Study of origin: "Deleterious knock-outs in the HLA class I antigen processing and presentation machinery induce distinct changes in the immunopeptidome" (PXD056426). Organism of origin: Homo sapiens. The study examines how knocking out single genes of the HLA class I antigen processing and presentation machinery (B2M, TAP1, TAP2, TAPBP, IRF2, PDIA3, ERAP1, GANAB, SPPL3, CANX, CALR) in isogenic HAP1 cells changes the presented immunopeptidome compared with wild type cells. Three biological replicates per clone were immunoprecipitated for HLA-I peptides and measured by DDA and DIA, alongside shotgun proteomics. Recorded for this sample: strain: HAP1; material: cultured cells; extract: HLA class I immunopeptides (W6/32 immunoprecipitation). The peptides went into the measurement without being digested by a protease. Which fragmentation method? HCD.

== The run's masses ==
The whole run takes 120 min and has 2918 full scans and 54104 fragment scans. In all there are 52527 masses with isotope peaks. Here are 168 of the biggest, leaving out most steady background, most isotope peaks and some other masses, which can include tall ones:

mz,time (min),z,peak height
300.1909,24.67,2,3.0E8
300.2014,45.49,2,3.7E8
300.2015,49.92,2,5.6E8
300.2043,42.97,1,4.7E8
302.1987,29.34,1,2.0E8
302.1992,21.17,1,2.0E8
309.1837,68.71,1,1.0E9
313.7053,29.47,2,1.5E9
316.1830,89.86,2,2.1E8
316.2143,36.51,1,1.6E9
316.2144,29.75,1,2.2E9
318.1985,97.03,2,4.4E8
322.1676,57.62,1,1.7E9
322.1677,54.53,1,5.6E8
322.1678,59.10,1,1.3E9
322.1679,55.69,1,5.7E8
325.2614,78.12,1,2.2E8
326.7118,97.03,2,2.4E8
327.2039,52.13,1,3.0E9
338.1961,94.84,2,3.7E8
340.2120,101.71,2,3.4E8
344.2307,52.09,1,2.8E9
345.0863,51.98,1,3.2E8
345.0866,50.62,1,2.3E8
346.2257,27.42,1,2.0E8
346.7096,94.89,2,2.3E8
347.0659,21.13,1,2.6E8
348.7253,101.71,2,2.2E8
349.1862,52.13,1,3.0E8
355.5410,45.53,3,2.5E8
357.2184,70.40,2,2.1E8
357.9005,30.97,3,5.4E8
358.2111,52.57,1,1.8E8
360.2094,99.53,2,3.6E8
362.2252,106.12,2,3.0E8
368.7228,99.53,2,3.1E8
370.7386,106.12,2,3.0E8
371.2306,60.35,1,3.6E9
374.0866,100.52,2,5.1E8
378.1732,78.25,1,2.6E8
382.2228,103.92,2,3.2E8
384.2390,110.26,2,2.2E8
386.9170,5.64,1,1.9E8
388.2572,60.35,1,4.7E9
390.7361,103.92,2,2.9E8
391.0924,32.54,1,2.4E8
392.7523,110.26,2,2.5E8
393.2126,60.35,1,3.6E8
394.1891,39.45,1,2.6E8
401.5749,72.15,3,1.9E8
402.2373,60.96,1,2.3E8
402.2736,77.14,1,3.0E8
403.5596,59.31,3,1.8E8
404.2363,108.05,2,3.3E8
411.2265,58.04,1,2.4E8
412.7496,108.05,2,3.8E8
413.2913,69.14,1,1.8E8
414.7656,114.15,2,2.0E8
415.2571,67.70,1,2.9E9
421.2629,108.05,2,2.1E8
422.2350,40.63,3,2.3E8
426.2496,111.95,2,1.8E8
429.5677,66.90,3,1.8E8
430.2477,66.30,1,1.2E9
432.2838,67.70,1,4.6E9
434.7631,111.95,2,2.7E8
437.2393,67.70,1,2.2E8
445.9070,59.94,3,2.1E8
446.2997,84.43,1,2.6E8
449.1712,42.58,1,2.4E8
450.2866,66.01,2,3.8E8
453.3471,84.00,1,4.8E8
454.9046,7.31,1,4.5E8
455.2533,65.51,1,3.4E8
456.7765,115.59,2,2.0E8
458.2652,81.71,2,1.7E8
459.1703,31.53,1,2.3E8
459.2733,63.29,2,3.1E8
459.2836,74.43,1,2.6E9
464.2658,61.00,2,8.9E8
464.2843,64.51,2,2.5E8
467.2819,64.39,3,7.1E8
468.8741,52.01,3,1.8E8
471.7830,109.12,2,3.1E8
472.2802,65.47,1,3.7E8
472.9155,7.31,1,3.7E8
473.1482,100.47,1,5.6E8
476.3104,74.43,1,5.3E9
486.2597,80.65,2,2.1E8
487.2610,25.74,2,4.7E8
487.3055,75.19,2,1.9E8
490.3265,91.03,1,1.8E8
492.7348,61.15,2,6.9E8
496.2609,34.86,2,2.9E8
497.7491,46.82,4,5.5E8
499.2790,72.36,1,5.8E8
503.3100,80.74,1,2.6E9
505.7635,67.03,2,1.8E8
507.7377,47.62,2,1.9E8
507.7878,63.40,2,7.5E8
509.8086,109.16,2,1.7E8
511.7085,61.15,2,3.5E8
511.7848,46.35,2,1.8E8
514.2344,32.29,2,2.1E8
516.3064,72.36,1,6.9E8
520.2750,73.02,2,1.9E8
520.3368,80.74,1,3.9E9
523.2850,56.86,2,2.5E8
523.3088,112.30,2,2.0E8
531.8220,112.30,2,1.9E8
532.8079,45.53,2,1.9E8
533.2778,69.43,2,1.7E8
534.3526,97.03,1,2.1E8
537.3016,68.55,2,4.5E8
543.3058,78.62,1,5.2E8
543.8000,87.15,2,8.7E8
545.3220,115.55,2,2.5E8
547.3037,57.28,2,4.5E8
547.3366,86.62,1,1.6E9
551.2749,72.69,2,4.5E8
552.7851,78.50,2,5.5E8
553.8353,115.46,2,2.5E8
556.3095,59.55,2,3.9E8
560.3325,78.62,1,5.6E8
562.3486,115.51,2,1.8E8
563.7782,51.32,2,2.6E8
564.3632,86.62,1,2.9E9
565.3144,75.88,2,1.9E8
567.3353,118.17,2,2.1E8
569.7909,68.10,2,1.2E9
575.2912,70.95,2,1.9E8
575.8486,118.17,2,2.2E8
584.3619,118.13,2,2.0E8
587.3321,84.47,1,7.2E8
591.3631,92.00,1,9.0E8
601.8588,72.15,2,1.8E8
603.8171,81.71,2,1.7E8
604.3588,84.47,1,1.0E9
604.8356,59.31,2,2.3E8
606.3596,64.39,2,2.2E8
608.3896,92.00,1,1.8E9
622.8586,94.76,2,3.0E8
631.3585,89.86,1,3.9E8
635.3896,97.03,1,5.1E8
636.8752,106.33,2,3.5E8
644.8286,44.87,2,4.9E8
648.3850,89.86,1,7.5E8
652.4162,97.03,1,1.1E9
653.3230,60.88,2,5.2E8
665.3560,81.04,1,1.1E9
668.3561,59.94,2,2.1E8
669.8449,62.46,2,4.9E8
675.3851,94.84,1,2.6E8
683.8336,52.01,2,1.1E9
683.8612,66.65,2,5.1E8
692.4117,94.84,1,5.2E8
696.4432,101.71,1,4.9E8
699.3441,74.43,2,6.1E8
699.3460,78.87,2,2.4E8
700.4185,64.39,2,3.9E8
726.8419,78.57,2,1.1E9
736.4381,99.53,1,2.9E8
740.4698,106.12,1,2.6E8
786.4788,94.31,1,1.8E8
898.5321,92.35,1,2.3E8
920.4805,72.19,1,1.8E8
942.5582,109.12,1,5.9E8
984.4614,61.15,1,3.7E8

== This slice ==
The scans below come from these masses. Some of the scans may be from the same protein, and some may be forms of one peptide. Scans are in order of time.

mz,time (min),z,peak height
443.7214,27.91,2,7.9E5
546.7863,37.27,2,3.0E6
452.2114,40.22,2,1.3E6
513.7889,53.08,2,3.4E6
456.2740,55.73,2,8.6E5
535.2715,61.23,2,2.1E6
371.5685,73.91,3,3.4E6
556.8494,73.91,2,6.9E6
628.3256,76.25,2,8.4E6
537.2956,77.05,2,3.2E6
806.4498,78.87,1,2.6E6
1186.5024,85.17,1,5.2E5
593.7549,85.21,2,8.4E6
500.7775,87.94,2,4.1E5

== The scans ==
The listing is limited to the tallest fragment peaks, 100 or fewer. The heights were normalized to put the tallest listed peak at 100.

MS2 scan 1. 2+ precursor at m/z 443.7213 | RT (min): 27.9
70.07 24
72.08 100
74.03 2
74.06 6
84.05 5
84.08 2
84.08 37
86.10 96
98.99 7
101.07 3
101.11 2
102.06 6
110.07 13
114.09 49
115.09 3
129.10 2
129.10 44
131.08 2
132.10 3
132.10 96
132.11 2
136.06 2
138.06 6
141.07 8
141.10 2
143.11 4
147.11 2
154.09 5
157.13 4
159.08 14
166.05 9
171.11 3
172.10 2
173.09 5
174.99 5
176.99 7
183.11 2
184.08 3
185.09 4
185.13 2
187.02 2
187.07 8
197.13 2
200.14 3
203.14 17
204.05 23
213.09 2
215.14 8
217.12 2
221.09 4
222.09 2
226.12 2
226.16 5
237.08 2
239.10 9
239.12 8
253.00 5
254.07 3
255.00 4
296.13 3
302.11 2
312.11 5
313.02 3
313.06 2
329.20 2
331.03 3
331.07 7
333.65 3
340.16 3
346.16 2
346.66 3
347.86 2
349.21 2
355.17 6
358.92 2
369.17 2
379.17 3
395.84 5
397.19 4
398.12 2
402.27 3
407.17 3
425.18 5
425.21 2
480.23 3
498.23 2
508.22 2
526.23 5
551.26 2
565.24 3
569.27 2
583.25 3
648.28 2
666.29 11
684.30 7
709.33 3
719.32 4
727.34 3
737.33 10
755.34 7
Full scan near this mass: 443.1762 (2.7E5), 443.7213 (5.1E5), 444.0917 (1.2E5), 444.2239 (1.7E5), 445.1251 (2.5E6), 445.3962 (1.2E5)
Matched peaks:
- y1 +L, 132.10
- y2 +A, 203.14
- b2 +GE, 187.07
- b4 +TH, 425.18
- b5 +T, 526.23
- b6 +G, 583.25
- b7 +T, 684.30
- b8 +A, 755.34
- y1-H2O, 114.09
- y2-H2O, 185.13
- b4-H2O, 407.17
- b5-H2O, 508.22
- b6-H2O, 565.24
- b7-H2O, 666.29
- b7-H2O++, 333.65
- b8-H2O, 737.33
- b8-H2O++, 369.17
- a2, 159.08
- a4, 397.19
- a5, 498.23
- a8, 727.34
- internal THT, 340.16
- Imm-T, 74.06
- Imm-E-H2O, 84.05
- Imm-L/I, 86.10
- Imm-E, 102.06
- Imm-H, 110.07
Top hit: GETHTGTAL
Assignment confidence: 0.99
Protein: Armadillo-like helical domain-containing protein 4 (ARMH4, Q86TY3)

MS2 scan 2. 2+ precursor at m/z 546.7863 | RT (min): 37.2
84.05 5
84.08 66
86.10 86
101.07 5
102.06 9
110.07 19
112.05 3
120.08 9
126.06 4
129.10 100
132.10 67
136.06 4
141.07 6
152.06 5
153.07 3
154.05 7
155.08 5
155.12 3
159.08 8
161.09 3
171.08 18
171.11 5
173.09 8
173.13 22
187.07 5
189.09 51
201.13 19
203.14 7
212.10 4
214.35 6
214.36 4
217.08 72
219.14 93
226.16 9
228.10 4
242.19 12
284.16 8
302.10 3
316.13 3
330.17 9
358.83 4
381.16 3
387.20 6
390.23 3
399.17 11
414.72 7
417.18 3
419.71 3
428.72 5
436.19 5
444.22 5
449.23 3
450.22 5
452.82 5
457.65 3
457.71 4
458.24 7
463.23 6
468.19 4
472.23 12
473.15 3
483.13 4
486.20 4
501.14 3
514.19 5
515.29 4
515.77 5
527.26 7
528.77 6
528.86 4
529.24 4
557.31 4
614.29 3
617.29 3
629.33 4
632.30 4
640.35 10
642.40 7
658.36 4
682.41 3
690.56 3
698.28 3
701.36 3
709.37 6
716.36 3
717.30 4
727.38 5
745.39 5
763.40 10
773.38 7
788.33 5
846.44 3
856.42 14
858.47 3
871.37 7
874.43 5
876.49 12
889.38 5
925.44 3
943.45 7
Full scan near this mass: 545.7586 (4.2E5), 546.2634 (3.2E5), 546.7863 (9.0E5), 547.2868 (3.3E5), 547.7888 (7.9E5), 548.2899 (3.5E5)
Matched peaks:
- y1 +L, 132.10
- y2 +S, 219.14
- y9, 763.40
- y10 +L, 876.49
- b2 +SE, 217.08
- b3 +L, 330.17
- b5 +KG, 515.29
- b7 +GG, 629.33
- b8 +S, 716.36
- b9 +G, 773.38
- b9++, 387.20
- b10 +T, 874.43
- y2-H2O, 201.13
- y8-H2O, 617.29
- y9-H2O, 745.39
- y10-H2O, 858.47
- b10-H2O, 856.42
- b10-H2O++, 428.72
- b11-H2O, 943.45
- b11-H2O++, 472.23
- a2, 189.09
- a10, 846.44
- internal GT-H2O, 141.07
- internal GT, 159.08
- internal LK, 242.19
- Imm-E-H2O, 84.05
- Imm-K-NH3, 84.08
- Imm-L/I, 86.10
- Imm-E, 102.06
Top hit: SELKGGGSGTSL
Assignment confidence: 0.99
Protein: E3 ubiquitin-protein ligase RNF169 (RNF169, Q8NCN4)

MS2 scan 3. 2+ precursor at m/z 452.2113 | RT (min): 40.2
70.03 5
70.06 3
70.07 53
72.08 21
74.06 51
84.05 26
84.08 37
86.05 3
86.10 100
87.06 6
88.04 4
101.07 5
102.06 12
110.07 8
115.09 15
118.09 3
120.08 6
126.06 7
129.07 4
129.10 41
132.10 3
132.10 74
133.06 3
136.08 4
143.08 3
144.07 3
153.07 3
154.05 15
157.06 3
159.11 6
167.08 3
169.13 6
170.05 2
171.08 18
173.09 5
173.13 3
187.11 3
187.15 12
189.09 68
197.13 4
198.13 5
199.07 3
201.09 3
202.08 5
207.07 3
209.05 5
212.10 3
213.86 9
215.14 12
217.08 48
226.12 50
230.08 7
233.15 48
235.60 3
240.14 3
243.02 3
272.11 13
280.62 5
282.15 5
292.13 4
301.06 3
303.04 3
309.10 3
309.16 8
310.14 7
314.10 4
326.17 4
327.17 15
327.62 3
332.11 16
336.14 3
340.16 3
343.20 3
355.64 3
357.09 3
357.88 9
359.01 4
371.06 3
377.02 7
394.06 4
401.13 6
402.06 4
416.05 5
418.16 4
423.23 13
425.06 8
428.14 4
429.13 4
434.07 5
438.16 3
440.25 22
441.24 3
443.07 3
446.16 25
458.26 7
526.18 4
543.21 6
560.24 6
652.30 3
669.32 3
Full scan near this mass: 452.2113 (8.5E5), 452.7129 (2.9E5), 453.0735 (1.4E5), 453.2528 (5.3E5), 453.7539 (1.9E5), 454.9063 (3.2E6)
Matched peaks:
- y1 +L, 132.10
- y2 +T, 233.15
- y4 +PQ, 458.26
- b2 +SE, 217.08
- b3 +D, 332.11
- b4 +N, 446.16
- b5 +P, 543.21
- y2-H2O, 215.14
- y3-H2O, 343.20
- y4-H2O, 440.25
- y4-NH3, 441.24
- y6-H2O, 669.32
- b2-H2O, 199.07
- b3-H2O, 314.10
- b4-H2O, 428.14
- b4-NH3, 429.13
- b5-NH3, 526.18
- a2, 189.09
- a4, 418.16
- internal PQ-CO, 198.13
- internal DN-CO, 202.08
- internal NP, 212.10
- internal PQ, 226.12
- internal DN, 230.08
- internal PQT-H2O, 309.16
- internal PQT, 327.17
- internal NPQ, 340.16
- Imm-P, 70.06
- Imm-T, 74.06
- Imm-E-H2O, 84.05
- Imm-L/I, 86.10
- Imm-N, 87.06
- Imm-D, 88.04
- Imm-Q, 101.07
- Imm-E, 102.06
Top hit: SEDNPQTL
Assignment confidence: 0.99
Protein: Nucleolar RNA helicase 2 (DDX21, Q9NR30) (or a close relative)

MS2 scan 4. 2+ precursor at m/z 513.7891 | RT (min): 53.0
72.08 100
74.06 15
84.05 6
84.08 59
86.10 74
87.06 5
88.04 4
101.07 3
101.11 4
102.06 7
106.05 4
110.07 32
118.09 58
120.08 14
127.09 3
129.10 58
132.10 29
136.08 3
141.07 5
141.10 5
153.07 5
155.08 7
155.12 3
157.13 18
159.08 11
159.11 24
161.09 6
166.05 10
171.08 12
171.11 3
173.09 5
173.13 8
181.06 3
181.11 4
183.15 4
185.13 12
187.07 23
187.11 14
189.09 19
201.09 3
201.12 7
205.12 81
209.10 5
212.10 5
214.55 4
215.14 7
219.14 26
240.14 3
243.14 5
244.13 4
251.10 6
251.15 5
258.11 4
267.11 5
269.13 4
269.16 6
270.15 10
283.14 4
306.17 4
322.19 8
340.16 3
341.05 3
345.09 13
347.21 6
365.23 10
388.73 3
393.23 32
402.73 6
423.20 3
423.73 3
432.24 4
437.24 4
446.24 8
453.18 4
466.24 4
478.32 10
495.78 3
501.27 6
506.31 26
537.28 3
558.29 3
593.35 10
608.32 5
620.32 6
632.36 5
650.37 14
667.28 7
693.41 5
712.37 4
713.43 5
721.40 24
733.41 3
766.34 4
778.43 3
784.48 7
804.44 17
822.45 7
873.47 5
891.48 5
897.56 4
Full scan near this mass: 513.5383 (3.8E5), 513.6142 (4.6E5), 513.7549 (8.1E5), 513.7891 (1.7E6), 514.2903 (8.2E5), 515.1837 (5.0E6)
Matched peaks:
- y1 +V, 118.09
- y2 +S, 205.12
- y3 +T, 306.17
- b2 +AL, 185.13
- b4 +AH, 393.23
- b5 +I, 506.31
- b6 +S, 593.35
- b7 +G, 650.37
- b8 +A, 721.40
- b9 +T, 822.45
- y2-H2O, 187.11
- b7-H2O, 632.36
- b9-H2O, 804.44
- b9-H2O++, 402.73
- b10-H2O, 891.48
- b10-H2O++, 446.24
- a2, 157.13
- a4, 365.23
- a5, 478.32
- a8, 693.41
- internal AT-H2O, 155.08
- internal TS-CO, 161.09
- internal TS-H2O, 171.08
- internal AT, 173.09
- internal IS-CO, 173.13
- internal AH-CO, 181.11
- internal TS, 189.09
- internal IS, 201.12
- internal AH, 209.10
- internal HI, 251.15
- internal LAH, 322.19
- Imm-V, 72.08
- Imm-T, 74.06
- Imm-L/I, 86.10
- Imm-H, 110.07
Top hit: ALAHISGATSV
Assignment confidence: 0.99
Protein: Nucleolar RNA helicase 2 (DDX21, Q9NR30)

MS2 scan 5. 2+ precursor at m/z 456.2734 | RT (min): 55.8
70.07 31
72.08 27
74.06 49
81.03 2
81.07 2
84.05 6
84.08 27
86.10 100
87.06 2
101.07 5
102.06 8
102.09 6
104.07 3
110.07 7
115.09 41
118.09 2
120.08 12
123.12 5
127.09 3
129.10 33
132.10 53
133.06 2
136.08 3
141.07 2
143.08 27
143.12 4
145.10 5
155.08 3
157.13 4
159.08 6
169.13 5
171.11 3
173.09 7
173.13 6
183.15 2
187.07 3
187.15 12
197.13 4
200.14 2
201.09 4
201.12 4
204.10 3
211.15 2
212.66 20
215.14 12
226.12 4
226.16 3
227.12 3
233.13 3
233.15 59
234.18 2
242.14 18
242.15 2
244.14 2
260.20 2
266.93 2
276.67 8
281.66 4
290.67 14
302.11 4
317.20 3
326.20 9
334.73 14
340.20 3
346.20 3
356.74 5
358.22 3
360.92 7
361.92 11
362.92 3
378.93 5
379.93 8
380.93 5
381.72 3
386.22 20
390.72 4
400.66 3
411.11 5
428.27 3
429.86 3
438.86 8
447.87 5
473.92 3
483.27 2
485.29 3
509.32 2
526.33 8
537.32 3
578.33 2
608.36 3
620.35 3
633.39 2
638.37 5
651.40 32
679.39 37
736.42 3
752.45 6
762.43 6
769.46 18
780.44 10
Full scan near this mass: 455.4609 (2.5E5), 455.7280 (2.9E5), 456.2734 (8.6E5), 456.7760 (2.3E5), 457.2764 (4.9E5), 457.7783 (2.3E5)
Matched peaks:
- y1 +L, 132.10
- y2 +T, 233.15
- y5 +PPV, 526.33
- y7 +SR, 769.46
- b2 +AA, 143.08
- b4 +SR, 386.22
- b5 +P, 483.27
- b5++, 242.14
- b6++ +P, 290.67
- b7 +V, 679.39
- b7++, 340.20
- b8 +T, 780.44
- b8++, 390.72
- y2-H2O, 215.14
- b5-H2O++, 233.13
- b6-H2O++, 281.66
- b8-H2O, 762.43
- b8-H2O++, 381.72
- a2, 115.09
- a4, 358.22
- a7, 651.40
- a8, 752.45
- internal AS-H2O, 141.07
- internal AS, 159.08
- internal PV-CO, 169.13
- internal VT-CO, 173.13
- internal PV, 197.13
- internal VT, 201.12
- internal SR, 244.14
- Imm-P, 70.07
- Imm-V, 72.08
- Imm-T, 74.06
- Imm-L/I, 86.10
Top hit: AASRPPVTL
Assignment confidence: 0.99
Protein: Poly(rC)-binding protein 1 (PCBP1, Q15365) (or a close relative)

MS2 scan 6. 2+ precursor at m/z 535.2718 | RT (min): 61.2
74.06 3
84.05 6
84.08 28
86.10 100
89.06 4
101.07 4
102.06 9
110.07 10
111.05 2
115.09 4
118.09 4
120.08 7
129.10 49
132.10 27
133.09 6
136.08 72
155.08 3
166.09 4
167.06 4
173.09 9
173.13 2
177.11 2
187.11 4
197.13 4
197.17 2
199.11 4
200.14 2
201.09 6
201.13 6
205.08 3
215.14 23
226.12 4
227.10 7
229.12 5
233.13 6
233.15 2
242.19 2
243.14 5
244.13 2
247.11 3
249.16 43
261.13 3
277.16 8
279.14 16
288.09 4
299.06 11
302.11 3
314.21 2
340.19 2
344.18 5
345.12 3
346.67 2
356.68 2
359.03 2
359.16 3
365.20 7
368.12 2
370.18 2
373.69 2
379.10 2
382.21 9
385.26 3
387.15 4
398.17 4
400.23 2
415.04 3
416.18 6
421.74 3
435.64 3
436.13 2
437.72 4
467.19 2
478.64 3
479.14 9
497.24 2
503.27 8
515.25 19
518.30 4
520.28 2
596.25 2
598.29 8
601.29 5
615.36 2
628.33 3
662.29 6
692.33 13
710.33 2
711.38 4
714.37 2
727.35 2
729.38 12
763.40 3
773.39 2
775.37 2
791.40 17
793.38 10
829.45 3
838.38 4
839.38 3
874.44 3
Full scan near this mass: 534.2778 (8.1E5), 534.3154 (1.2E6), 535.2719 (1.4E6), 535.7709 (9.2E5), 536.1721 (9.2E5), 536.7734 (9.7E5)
Matched peaks:
- y1 +L, 132.10
- y2 +M[Oxidation], 279.14
- y7, 793.38
- b2 +YL, 277.16
- b4 +KD, 520.28
- b6 +GD, 692.33
- b6++, 346.67
- b7 +V, 791.40
- y2-CH4SO, 215.14
- y2-H2O, 261.13
- y3-CH4SO, 314.21
- y6-CH4SO, 601.29
- y7-CH4SO, 729.38
- y7-H2O, 775.37
- b7-H2O, 773.39
- b8-CH4SO, 874.44
- a2, 249.16
- a7, 763.40
- p-CH4SO++, 503.27
- internal LK, 242.19
- internal KD, 244.13
- internal VM[Oxidation], 247.11
- internal DGD, 288.09
- internal DGDV, 387.15
- internal KDGD, 416.18
- Imm-K-NH3, 84.08
- Imm-L/I, 86.10
- Imm-Y, 136.08
Top hit: YLKDGDVM[Oxidation]L
Assignment confidence: 0.99
Protein: tRNA (34-2'-O)-methyltransferase regulator WDR6 (WDR6, Q9NNW5)

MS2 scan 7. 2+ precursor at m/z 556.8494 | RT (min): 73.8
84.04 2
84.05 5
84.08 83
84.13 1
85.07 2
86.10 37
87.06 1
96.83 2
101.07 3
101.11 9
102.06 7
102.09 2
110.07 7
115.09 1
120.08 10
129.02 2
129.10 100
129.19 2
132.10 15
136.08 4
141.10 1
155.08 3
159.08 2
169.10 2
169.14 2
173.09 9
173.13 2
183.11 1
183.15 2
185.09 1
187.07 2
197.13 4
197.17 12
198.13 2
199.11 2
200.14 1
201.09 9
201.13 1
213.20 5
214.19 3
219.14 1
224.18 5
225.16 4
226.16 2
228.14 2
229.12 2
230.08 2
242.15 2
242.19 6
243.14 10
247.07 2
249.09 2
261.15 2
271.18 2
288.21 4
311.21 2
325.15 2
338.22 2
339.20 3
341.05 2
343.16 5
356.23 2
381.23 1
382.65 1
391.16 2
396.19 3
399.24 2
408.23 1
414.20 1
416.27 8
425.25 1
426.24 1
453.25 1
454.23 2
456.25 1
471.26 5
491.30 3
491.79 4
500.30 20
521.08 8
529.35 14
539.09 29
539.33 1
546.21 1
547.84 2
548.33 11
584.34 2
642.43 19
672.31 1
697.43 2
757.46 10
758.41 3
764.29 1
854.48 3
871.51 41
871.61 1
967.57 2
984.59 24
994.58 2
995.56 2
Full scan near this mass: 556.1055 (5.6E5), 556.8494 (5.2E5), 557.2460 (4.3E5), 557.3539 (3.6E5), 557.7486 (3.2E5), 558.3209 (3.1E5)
Matched peaks:
- y1 +L, 132.10
- y2 +R, 288.21
- y3 +Q, 416.27
- y4 +I, 529.35
- y5 +L, 642.43
- y6 +D, 757.46
- y7 +N, 871.51
- y8 +L, 984.59
- b2 +KL, 242.19
- b3 +N, 356.23
- b4 +D, 471.26
- b5 +L, 584.34
- b6 +I, 697.43
- b8++ +QR, 491.30
- y2-NH3, 271.18
- y3-NH3, 399.24
- y7-NH3, 854.48
- y8-NH3, 967.57
- b2-H2O, 224.18
- b2-NH3, 225.16
- b3-H2O, 338.22
- b3-NH3, 339.20
- b4-H2O, 453.25
- b4-NH3, 454.23
- a1, 101.11
- a2, 214.19
- p-H2O++, 547.84
- p-NH3++, 548.33
- internal LND, 343.16
- internal LNDL, 456.25
- Imm-Q-NH3, 84.05
- Imm-K-NH3, 84.08
- Imm-L/I, 86.10
- Imm-N, 87.06
- Imm-Q, 101.07
Top hit: KLNDLIQRL
Assignment confidence: 0.99
Protein: Coatomer subunit alpha (COPA, P53621)

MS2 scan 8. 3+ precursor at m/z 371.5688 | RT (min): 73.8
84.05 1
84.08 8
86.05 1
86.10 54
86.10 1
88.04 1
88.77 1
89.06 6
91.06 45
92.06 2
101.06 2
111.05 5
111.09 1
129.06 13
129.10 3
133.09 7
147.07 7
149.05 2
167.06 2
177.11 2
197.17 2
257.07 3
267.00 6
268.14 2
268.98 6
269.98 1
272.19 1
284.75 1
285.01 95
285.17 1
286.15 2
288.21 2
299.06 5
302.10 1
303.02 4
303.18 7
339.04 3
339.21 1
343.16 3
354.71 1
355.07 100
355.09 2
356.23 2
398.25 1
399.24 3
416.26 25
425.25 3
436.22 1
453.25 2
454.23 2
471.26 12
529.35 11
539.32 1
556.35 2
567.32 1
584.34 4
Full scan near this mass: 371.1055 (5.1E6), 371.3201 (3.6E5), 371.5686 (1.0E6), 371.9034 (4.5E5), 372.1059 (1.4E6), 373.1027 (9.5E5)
The same neutral mass as scan 7, at another charge and at about the same time. The peaks in common include that scan's b3, b4, b5, y2, y3 and y4.
Matched peaks:
- y2 +RL, 288.21
- y3 +Q, 416.26
- y4 +I, 529.35
- b3 +KLN, 356.23
- b4 +D, 471.26
- b5 +L, 584.34
- y3-H2O, 398.25
- y3-NH3, 399.24
- b3-NH3, 339.21
- b4-H2O, 453.25
- b4-NH3, 454.23
- b5-NH3, 567.32
- a5, 556.35
- internal LND, 343.16
- Imm-Q-NH3, 84.05
- Imm-K-NH3, 84.08
- Imm-L/I, 86.10
- Imm-D, 88.04
Top hit: KLNDLIQRL
Assignment confidence: 0.99
Protein: Coatomer subunit alpha (COPA, P53621)

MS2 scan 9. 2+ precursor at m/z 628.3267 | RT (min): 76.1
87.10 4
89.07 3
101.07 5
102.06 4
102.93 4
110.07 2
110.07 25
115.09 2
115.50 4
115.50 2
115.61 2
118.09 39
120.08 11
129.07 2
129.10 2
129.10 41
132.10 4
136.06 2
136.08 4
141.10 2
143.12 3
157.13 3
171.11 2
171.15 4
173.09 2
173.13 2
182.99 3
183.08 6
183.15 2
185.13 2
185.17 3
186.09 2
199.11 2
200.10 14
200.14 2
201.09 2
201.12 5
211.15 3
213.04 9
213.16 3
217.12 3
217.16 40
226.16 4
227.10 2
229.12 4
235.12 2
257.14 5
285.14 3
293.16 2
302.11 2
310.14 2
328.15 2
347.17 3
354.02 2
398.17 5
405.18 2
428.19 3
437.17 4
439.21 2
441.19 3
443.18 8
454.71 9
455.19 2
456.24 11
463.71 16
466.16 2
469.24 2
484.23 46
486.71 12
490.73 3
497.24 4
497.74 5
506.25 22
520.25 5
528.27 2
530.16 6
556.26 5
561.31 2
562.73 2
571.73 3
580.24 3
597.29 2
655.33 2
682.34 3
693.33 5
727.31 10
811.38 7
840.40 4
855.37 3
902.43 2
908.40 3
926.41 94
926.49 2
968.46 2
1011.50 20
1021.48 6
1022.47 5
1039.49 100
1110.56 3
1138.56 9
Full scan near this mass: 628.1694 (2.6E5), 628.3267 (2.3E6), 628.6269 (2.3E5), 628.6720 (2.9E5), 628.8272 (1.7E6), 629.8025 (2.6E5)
Matched peaks:
- y1 +V, 118.09
- y2 +V, 217.16
- b2 +AQ, 200.10
- b3 +F, 347.17
- b4 +H, 484.23
- b6 +PT, 682.34
- b7 +E, 811.38
- b8 +D, 926.41
- b8++, 463.71
- b9 +L, 1039.49
- b9++, 520.25
- b10 +V, 1138.56
- b2-NH3, 183.08
- b8-H2O, 908.40
- b8-NH3++, 455.19
- b9-H2O, 1021.48
- b9-NH3, 1022.47
- a4, 456.24
- a9, 1011.50
- a10, 1110.56
- internal PT-CO, 171.11
- internal LV-CO, 185.17
- internal PT, 199.11
- internal DL-CO, 201.12
- internal LV, 213.16
- internal DL, 229.12
- internal HP, 235.12
- internal FH-CO, 257.14
- internal FH, 285.14
- internal PTE-H2O, 310.14
- internal PTE, 328.15
- internal PTED, 443.18
- internal PTEDL, 556.26
- internal PTEDLV, 655.33
- Imm-Q, 101.07
- Imm-E, 102.06
- Imm-H, 110.07
- Imm-F, 120.08
Top hit: AQFHPTEDLVV
Assignment confidence: 0.99
Protein: Coatomer subunit alpha (COPA, P53621)

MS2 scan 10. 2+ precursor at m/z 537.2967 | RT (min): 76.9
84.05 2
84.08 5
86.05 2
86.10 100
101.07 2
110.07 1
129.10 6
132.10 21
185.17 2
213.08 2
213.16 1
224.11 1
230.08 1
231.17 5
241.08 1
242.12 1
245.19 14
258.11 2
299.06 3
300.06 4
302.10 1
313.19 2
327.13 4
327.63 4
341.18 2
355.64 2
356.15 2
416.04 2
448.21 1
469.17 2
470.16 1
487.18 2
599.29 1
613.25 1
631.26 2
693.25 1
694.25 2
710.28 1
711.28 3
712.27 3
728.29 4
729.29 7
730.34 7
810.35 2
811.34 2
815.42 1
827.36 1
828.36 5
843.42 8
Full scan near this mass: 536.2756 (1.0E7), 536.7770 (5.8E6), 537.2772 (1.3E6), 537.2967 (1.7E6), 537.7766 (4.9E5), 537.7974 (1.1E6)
Matched peaks:
- y1 +L, 132.10
- y2 +V, 231.17
- b5, 631.26
- b6 +V, 730.34
- b7 +L, 843.42
- y2-H2O, 213.16
- b5-H2O, 613.25
- a7, 815.42
- Imm-E-H2O, 84.05
- Imm-K-NH3, 84.08
- Imm-L/I, 86.10
Top hit: KEEEDVLVL
Assignment confidence: 0.99
Protein: Neurogenin-2 (NEUROG2, Q9H2A3)

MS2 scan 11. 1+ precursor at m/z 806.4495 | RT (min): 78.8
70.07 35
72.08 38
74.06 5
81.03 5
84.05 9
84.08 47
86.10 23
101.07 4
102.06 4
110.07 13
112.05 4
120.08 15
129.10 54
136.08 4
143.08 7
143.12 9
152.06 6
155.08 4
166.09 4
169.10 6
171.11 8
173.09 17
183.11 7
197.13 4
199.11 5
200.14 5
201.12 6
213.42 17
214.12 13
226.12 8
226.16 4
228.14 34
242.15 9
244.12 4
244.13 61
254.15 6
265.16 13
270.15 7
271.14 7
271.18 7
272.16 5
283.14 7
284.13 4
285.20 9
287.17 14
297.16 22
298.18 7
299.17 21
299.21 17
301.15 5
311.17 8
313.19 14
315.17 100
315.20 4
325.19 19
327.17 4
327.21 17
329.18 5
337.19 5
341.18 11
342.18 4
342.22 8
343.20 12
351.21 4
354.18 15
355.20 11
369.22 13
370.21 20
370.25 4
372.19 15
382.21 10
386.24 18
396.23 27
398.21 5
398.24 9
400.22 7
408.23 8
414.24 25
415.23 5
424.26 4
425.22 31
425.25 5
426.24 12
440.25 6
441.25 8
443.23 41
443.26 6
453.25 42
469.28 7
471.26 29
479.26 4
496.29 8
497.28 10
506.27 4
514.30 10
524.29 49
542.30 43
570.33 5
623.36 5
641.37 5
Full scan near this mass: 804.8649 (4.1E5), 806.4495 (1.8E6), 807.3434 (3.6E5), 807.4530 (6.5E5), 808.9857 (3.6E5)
Matched peaks:
- y1 +F, 166.09
- y2 +V, 265.16
- b2 +TA, 173.09
- b3 +A, 244.13
- b4 +A, 315.17
- b5 +V, 414.24
- b6 +G, 471.26
- b7 +A, 542.30
- b8 +V, 641.37
- b4-H2O, 297.16
- b5-H2O, 396.23
- b6-H2O, 453.25
- b7-H2O, 524.29
- b8-H2O, 623.36
- a1, 74.06
- a4, 287.17
- a5, 386.24
- a6, 443.26
- a7, 514.30
- internal AAA, 214.12
- internal AVG, 228.14
- internal AAV, 242.15
- internal AAVG, 299.17
- internal AAAV, 313.19
- internal VGAV, 327.21
- Imm-V, 72.08
- Imm-F, 120.08
Top hit: TAAAVGAVF
Assignment confidence: 0.95
Protein: NADH dehydrogenase [ubiquinone] 1 alpha subcomplex subunit 11 (NDUFA11, Q86Y39)

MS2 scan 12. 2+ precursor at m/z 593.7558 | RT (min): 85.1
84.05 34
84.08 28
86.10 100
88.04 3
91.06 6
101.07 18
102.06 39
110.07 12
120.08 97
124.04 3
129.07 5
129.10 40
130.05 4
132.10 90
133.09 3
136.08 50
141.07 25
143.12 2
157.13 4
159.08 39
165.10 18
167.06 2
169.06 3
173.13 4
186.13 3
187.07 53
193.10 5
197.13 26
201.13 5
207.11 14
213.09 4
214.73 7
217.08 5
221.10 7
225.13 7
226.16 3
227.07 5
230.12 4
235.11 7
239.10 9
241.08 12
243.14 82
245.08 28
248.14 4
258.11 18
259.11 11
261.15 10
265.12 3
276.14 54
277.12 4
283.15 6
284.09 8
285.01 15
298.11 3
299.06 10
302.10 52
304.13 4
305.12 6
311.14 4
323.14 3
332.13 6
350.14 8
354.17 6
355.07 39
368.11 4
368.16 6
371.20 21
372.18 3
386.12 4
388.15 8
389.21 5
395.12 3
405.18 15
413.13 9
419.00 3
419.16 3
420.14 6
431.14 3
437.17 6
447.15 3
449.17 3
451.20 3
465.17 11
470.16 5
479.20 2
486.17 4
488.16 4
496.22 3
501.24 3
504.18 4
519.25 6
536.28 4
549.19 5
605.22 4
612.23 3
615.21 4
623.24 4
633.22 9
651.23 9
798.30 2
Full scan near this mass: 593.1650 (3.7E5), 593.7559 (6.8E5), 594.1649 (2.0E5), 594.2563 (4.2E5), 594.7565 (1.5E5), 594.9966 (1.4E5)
Matched peaks:
- y1 +L, 132.10
- y2 +E, 261.15
- y3 +Q, 389.21
- y4 +F, 536.28
- b2 +GE, 187.07
- b3 +D, 302.10
- b4 +E, 431.14
- b5 +G, 488.16
- b6 +Y, 651.23
- b7 +F, 798.30
- y2-H2O, 243.14
- y3-H2O, 371.20
- y3-NH3, 372.18
- y4-NH3, 519.25
- b2-H2O, 169.06
- b3-H2O, 284.09
- b4-H2O, 413.13
- b5-H2O, 470.16
- b6-H2O, 633.22
- a2, 159.08
- a6, 623.24
- internal GY-CO, 193.10
- internal ED-CO, 217.08
- internal GY, 221.10
- internal ED-H2O, 227.07
- internal QE-CO, 230.12
- internal ED, 245.08
- internal FQ-CO, 248.14
- internal QE, 258.11
- internal FQ, 276.14
- internal YF-CO, 283.15
- internal YF, 311.14
- internal EGY-H2O, 332.13
- internal EGY, 350.14
- internal GYF, 368.16
- internal FQE, 405.18
- internal DEGY, 465.17
- internal GYFQ, 496.22
- Imm-E-H2O, 84.05
- Imm-L/I, 86.10
- Imm-D, 88.04
- Imm-Q, 101.07
- Imm-E, 102.06
- Imm-F, 120.08
- Imm-Y, 136.08
Top hit: GEDEGYFQEL
Assignment confidence: 0.99
Protein: Nucleotide exchange factor SIL1 (SIL1, Q9H173)

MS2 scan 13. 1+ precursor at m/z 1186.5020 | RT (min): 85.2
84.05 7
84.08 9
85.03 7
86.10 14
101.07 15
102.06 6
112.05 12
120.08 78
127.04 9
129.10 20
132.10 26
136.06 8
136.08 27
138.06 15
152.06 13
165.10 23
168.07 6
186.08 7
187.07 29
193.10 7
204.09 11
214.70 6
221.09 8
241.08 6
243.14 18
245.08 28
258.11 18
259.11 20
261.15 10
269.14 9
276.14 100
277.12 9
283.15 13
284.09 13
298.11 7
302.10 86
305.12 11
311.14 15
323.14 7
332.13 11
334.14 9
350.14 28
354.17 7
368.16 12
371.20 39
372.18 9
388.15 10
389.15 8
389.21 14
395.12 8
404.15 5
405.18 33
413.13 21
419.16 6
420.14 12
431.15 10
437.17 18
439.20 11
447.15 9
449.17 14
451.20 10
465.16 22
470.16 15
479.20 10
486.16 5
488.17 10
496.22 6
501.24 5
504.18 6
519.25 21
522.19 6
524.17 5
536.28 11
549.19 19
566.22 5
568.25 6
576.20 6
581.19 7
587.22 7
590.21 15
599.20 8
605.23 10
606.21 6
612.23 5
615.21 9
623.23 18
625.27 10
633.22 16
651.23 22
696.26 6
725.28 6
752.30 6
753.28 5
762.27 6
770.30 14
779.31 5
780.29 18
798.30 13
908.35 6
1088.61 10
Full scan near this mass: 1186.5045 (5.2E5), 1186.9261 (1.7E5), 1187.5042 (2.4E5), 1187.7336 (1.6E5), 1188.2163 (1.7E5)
Same neutral mass as scan 12, in a different charge state and at about the same time. Shared peaks include scan 12's b4, b5, b6, b7, y1, y2, y3 and y4.
Matched peaks:
- y1 +L, 132.10
- y2 +E, 261.15
- y3 +Q, 389.21
- y4 +F, 536.28
- b2 +GE, 187.07
- b3 +D, 302.10
- b4 +E, 431.15
- b5 +G, 488.17
- b6 +Y, 651.23
- b7 +F, 798.30
- y2-H2O, 243.14
- y3-H2O, 371.20
- b5-H2O, 470.16
- b6-H2O, 633.22
- b7-H2O, 780.29
- b8-H2O, 908.35
- a6, 623.23
- a7, 770.30
- internal EGY-H2O, 332.13
- internal EGY, 350.14
- internal GYF, 368.16
- internal FQE, 405.18
- internal YFQ, 439.20
- internal DEGY, 465.16
- internal GYFQ, 496.22
- internal YFQE, 568.25
- Imm-E-H2O, 84.05
- Imm-L/I, 86.10
- Imm-Q, 101.07
- Imm-E, 102.06
- Imm-F, 120.08
- Imm-Y, 136.08
Top hit: GEDEGYFQEL
Assignment confidence: 0.99
Protein: Nucleotide exchange factor SIL1 (SIL1, Q9H173)

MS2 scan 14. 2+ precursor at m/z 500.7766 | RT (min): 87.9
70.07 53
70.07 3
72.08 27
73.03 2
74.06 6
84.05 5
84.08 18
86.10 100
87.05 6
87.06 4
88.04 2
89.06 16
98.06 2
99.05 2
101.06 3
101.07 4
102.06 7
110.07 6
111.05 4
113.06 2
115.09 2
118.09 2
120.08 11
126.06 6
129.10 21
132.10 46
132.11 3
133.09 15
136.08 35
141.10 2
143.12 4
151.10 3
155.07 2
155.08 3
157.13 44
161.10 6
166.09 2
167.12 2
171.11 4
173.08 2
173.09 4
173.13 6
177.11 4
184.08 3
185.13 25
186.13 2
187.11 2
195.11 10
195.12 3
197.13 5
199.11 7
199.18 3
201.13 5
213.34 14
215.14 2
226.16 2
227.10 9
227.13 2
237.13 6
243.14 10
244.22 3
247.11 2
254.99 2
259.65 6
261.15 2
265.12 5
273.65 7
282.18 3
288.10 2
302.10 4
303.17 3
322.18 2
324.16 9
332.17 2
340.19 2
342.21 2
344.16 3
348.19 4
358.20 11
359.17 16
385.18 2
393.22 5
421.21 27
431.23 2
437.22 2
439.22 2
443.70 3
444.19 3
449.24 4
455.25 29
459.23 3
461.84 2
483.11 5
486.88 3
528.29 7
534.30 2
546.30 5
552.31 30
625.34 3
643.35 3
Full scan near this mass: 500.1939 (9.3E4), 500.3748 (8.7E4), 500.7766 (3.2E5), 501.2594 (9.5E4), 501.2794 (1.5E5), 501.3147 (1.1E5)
Matched peaks:
- y1 +I, 132.10
- y2 +E, 261.15
- y3 +P, 358.20
- y4 +P, 455.25
- y5 +P, 552.31
- b2 +AL, 185.13
- b3 +Y, 348.19
- b4 +T, 449.24
- b5 +P, 546.30
- b6 +P, 643.35
- y2-H2O, 243.14
- y3-H2O, 340.19
- y5-H2O, 534.30
- b2-H2O, 167.12
- b4-H2O, 431.23
- b5-H2O, 528.29
- b6-H2O, 625.34
- a2, 157.13
- internal TP-CO, 171.11
- internal PP, 195.11
- internal TP, 199.11
- internal PE, 227.10
- internal YT-CO, 237.13
- internal YT-H2O, 247.11
- internal YT, 265.12
- internal PPE, 324.16
- internal TPPP, 393.22
- internal PPPE, 421.21
- internal YTPP, 459.23
- Imm-P, 70.07
- Imm-T, 74.06
- Imm-E-H2O, 84.05
- Imm-L/I, 86.10
- Imm-E, 102.06
- Imm-Y, 136.08
Top hit: ALYTPPPEI
Assignment confidence: 0.99
Protein: Bromodomain-containing protein 2 (BRD2, P25440)

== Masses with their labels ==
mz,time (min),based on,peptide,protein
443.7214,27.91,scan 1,GETHTGTAL,ARMH4
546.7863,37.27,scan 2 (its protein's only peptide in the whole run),SELKGGGSGTSL,RNF169 (rests on one peptide)
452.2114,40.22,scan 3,SEDNPQTL,DDX21 (or a close relative)
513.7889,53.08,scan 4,ALAHISGATSV,DDX21
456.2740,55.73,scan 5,AASRPPVTL,PCBP1 (or a close relative)
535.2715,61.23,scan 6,YLKDGDVM[Oxidation]L,WDR6
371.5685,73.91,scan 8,KLNDLIQRL,COPA
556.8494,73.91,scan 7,KLNDLIQRL,COPA
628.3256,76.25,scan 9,AQFHPTEDLVV,COPA
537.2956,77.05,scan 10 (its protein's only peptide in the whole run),KEEEDVLVL,NEUROG2 (rests on one peptide)
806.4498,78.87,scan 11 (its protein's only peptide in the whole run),TAAAVGAVF,NDUFA11 (rests on one peptide)
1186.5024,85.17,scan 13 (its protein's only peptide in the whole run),GEDEGYFQEL,SIL1 (rests on one peptide)
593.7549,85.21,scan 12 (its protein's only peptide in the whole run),GEDEGYFQEL,SIL1 (rests on one peptide)
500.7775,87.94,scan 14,ALYTPPPEI,BRD2

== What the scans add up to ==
- Scans 3 and 4: 2 peptides of Nucleolar RNA helicase 2 (DDX21, Q9NR30). These scans cover residues 365-372 and 614-624 of its 783 residues. 1 of the peptides could also come from a close relative.
- Scans 7, 8 and 9: 2 peptides of Coatomer subunit alpha (COPA, P53621). These scans cover residues 141-151 and 1002-1010 of its 1224 residues.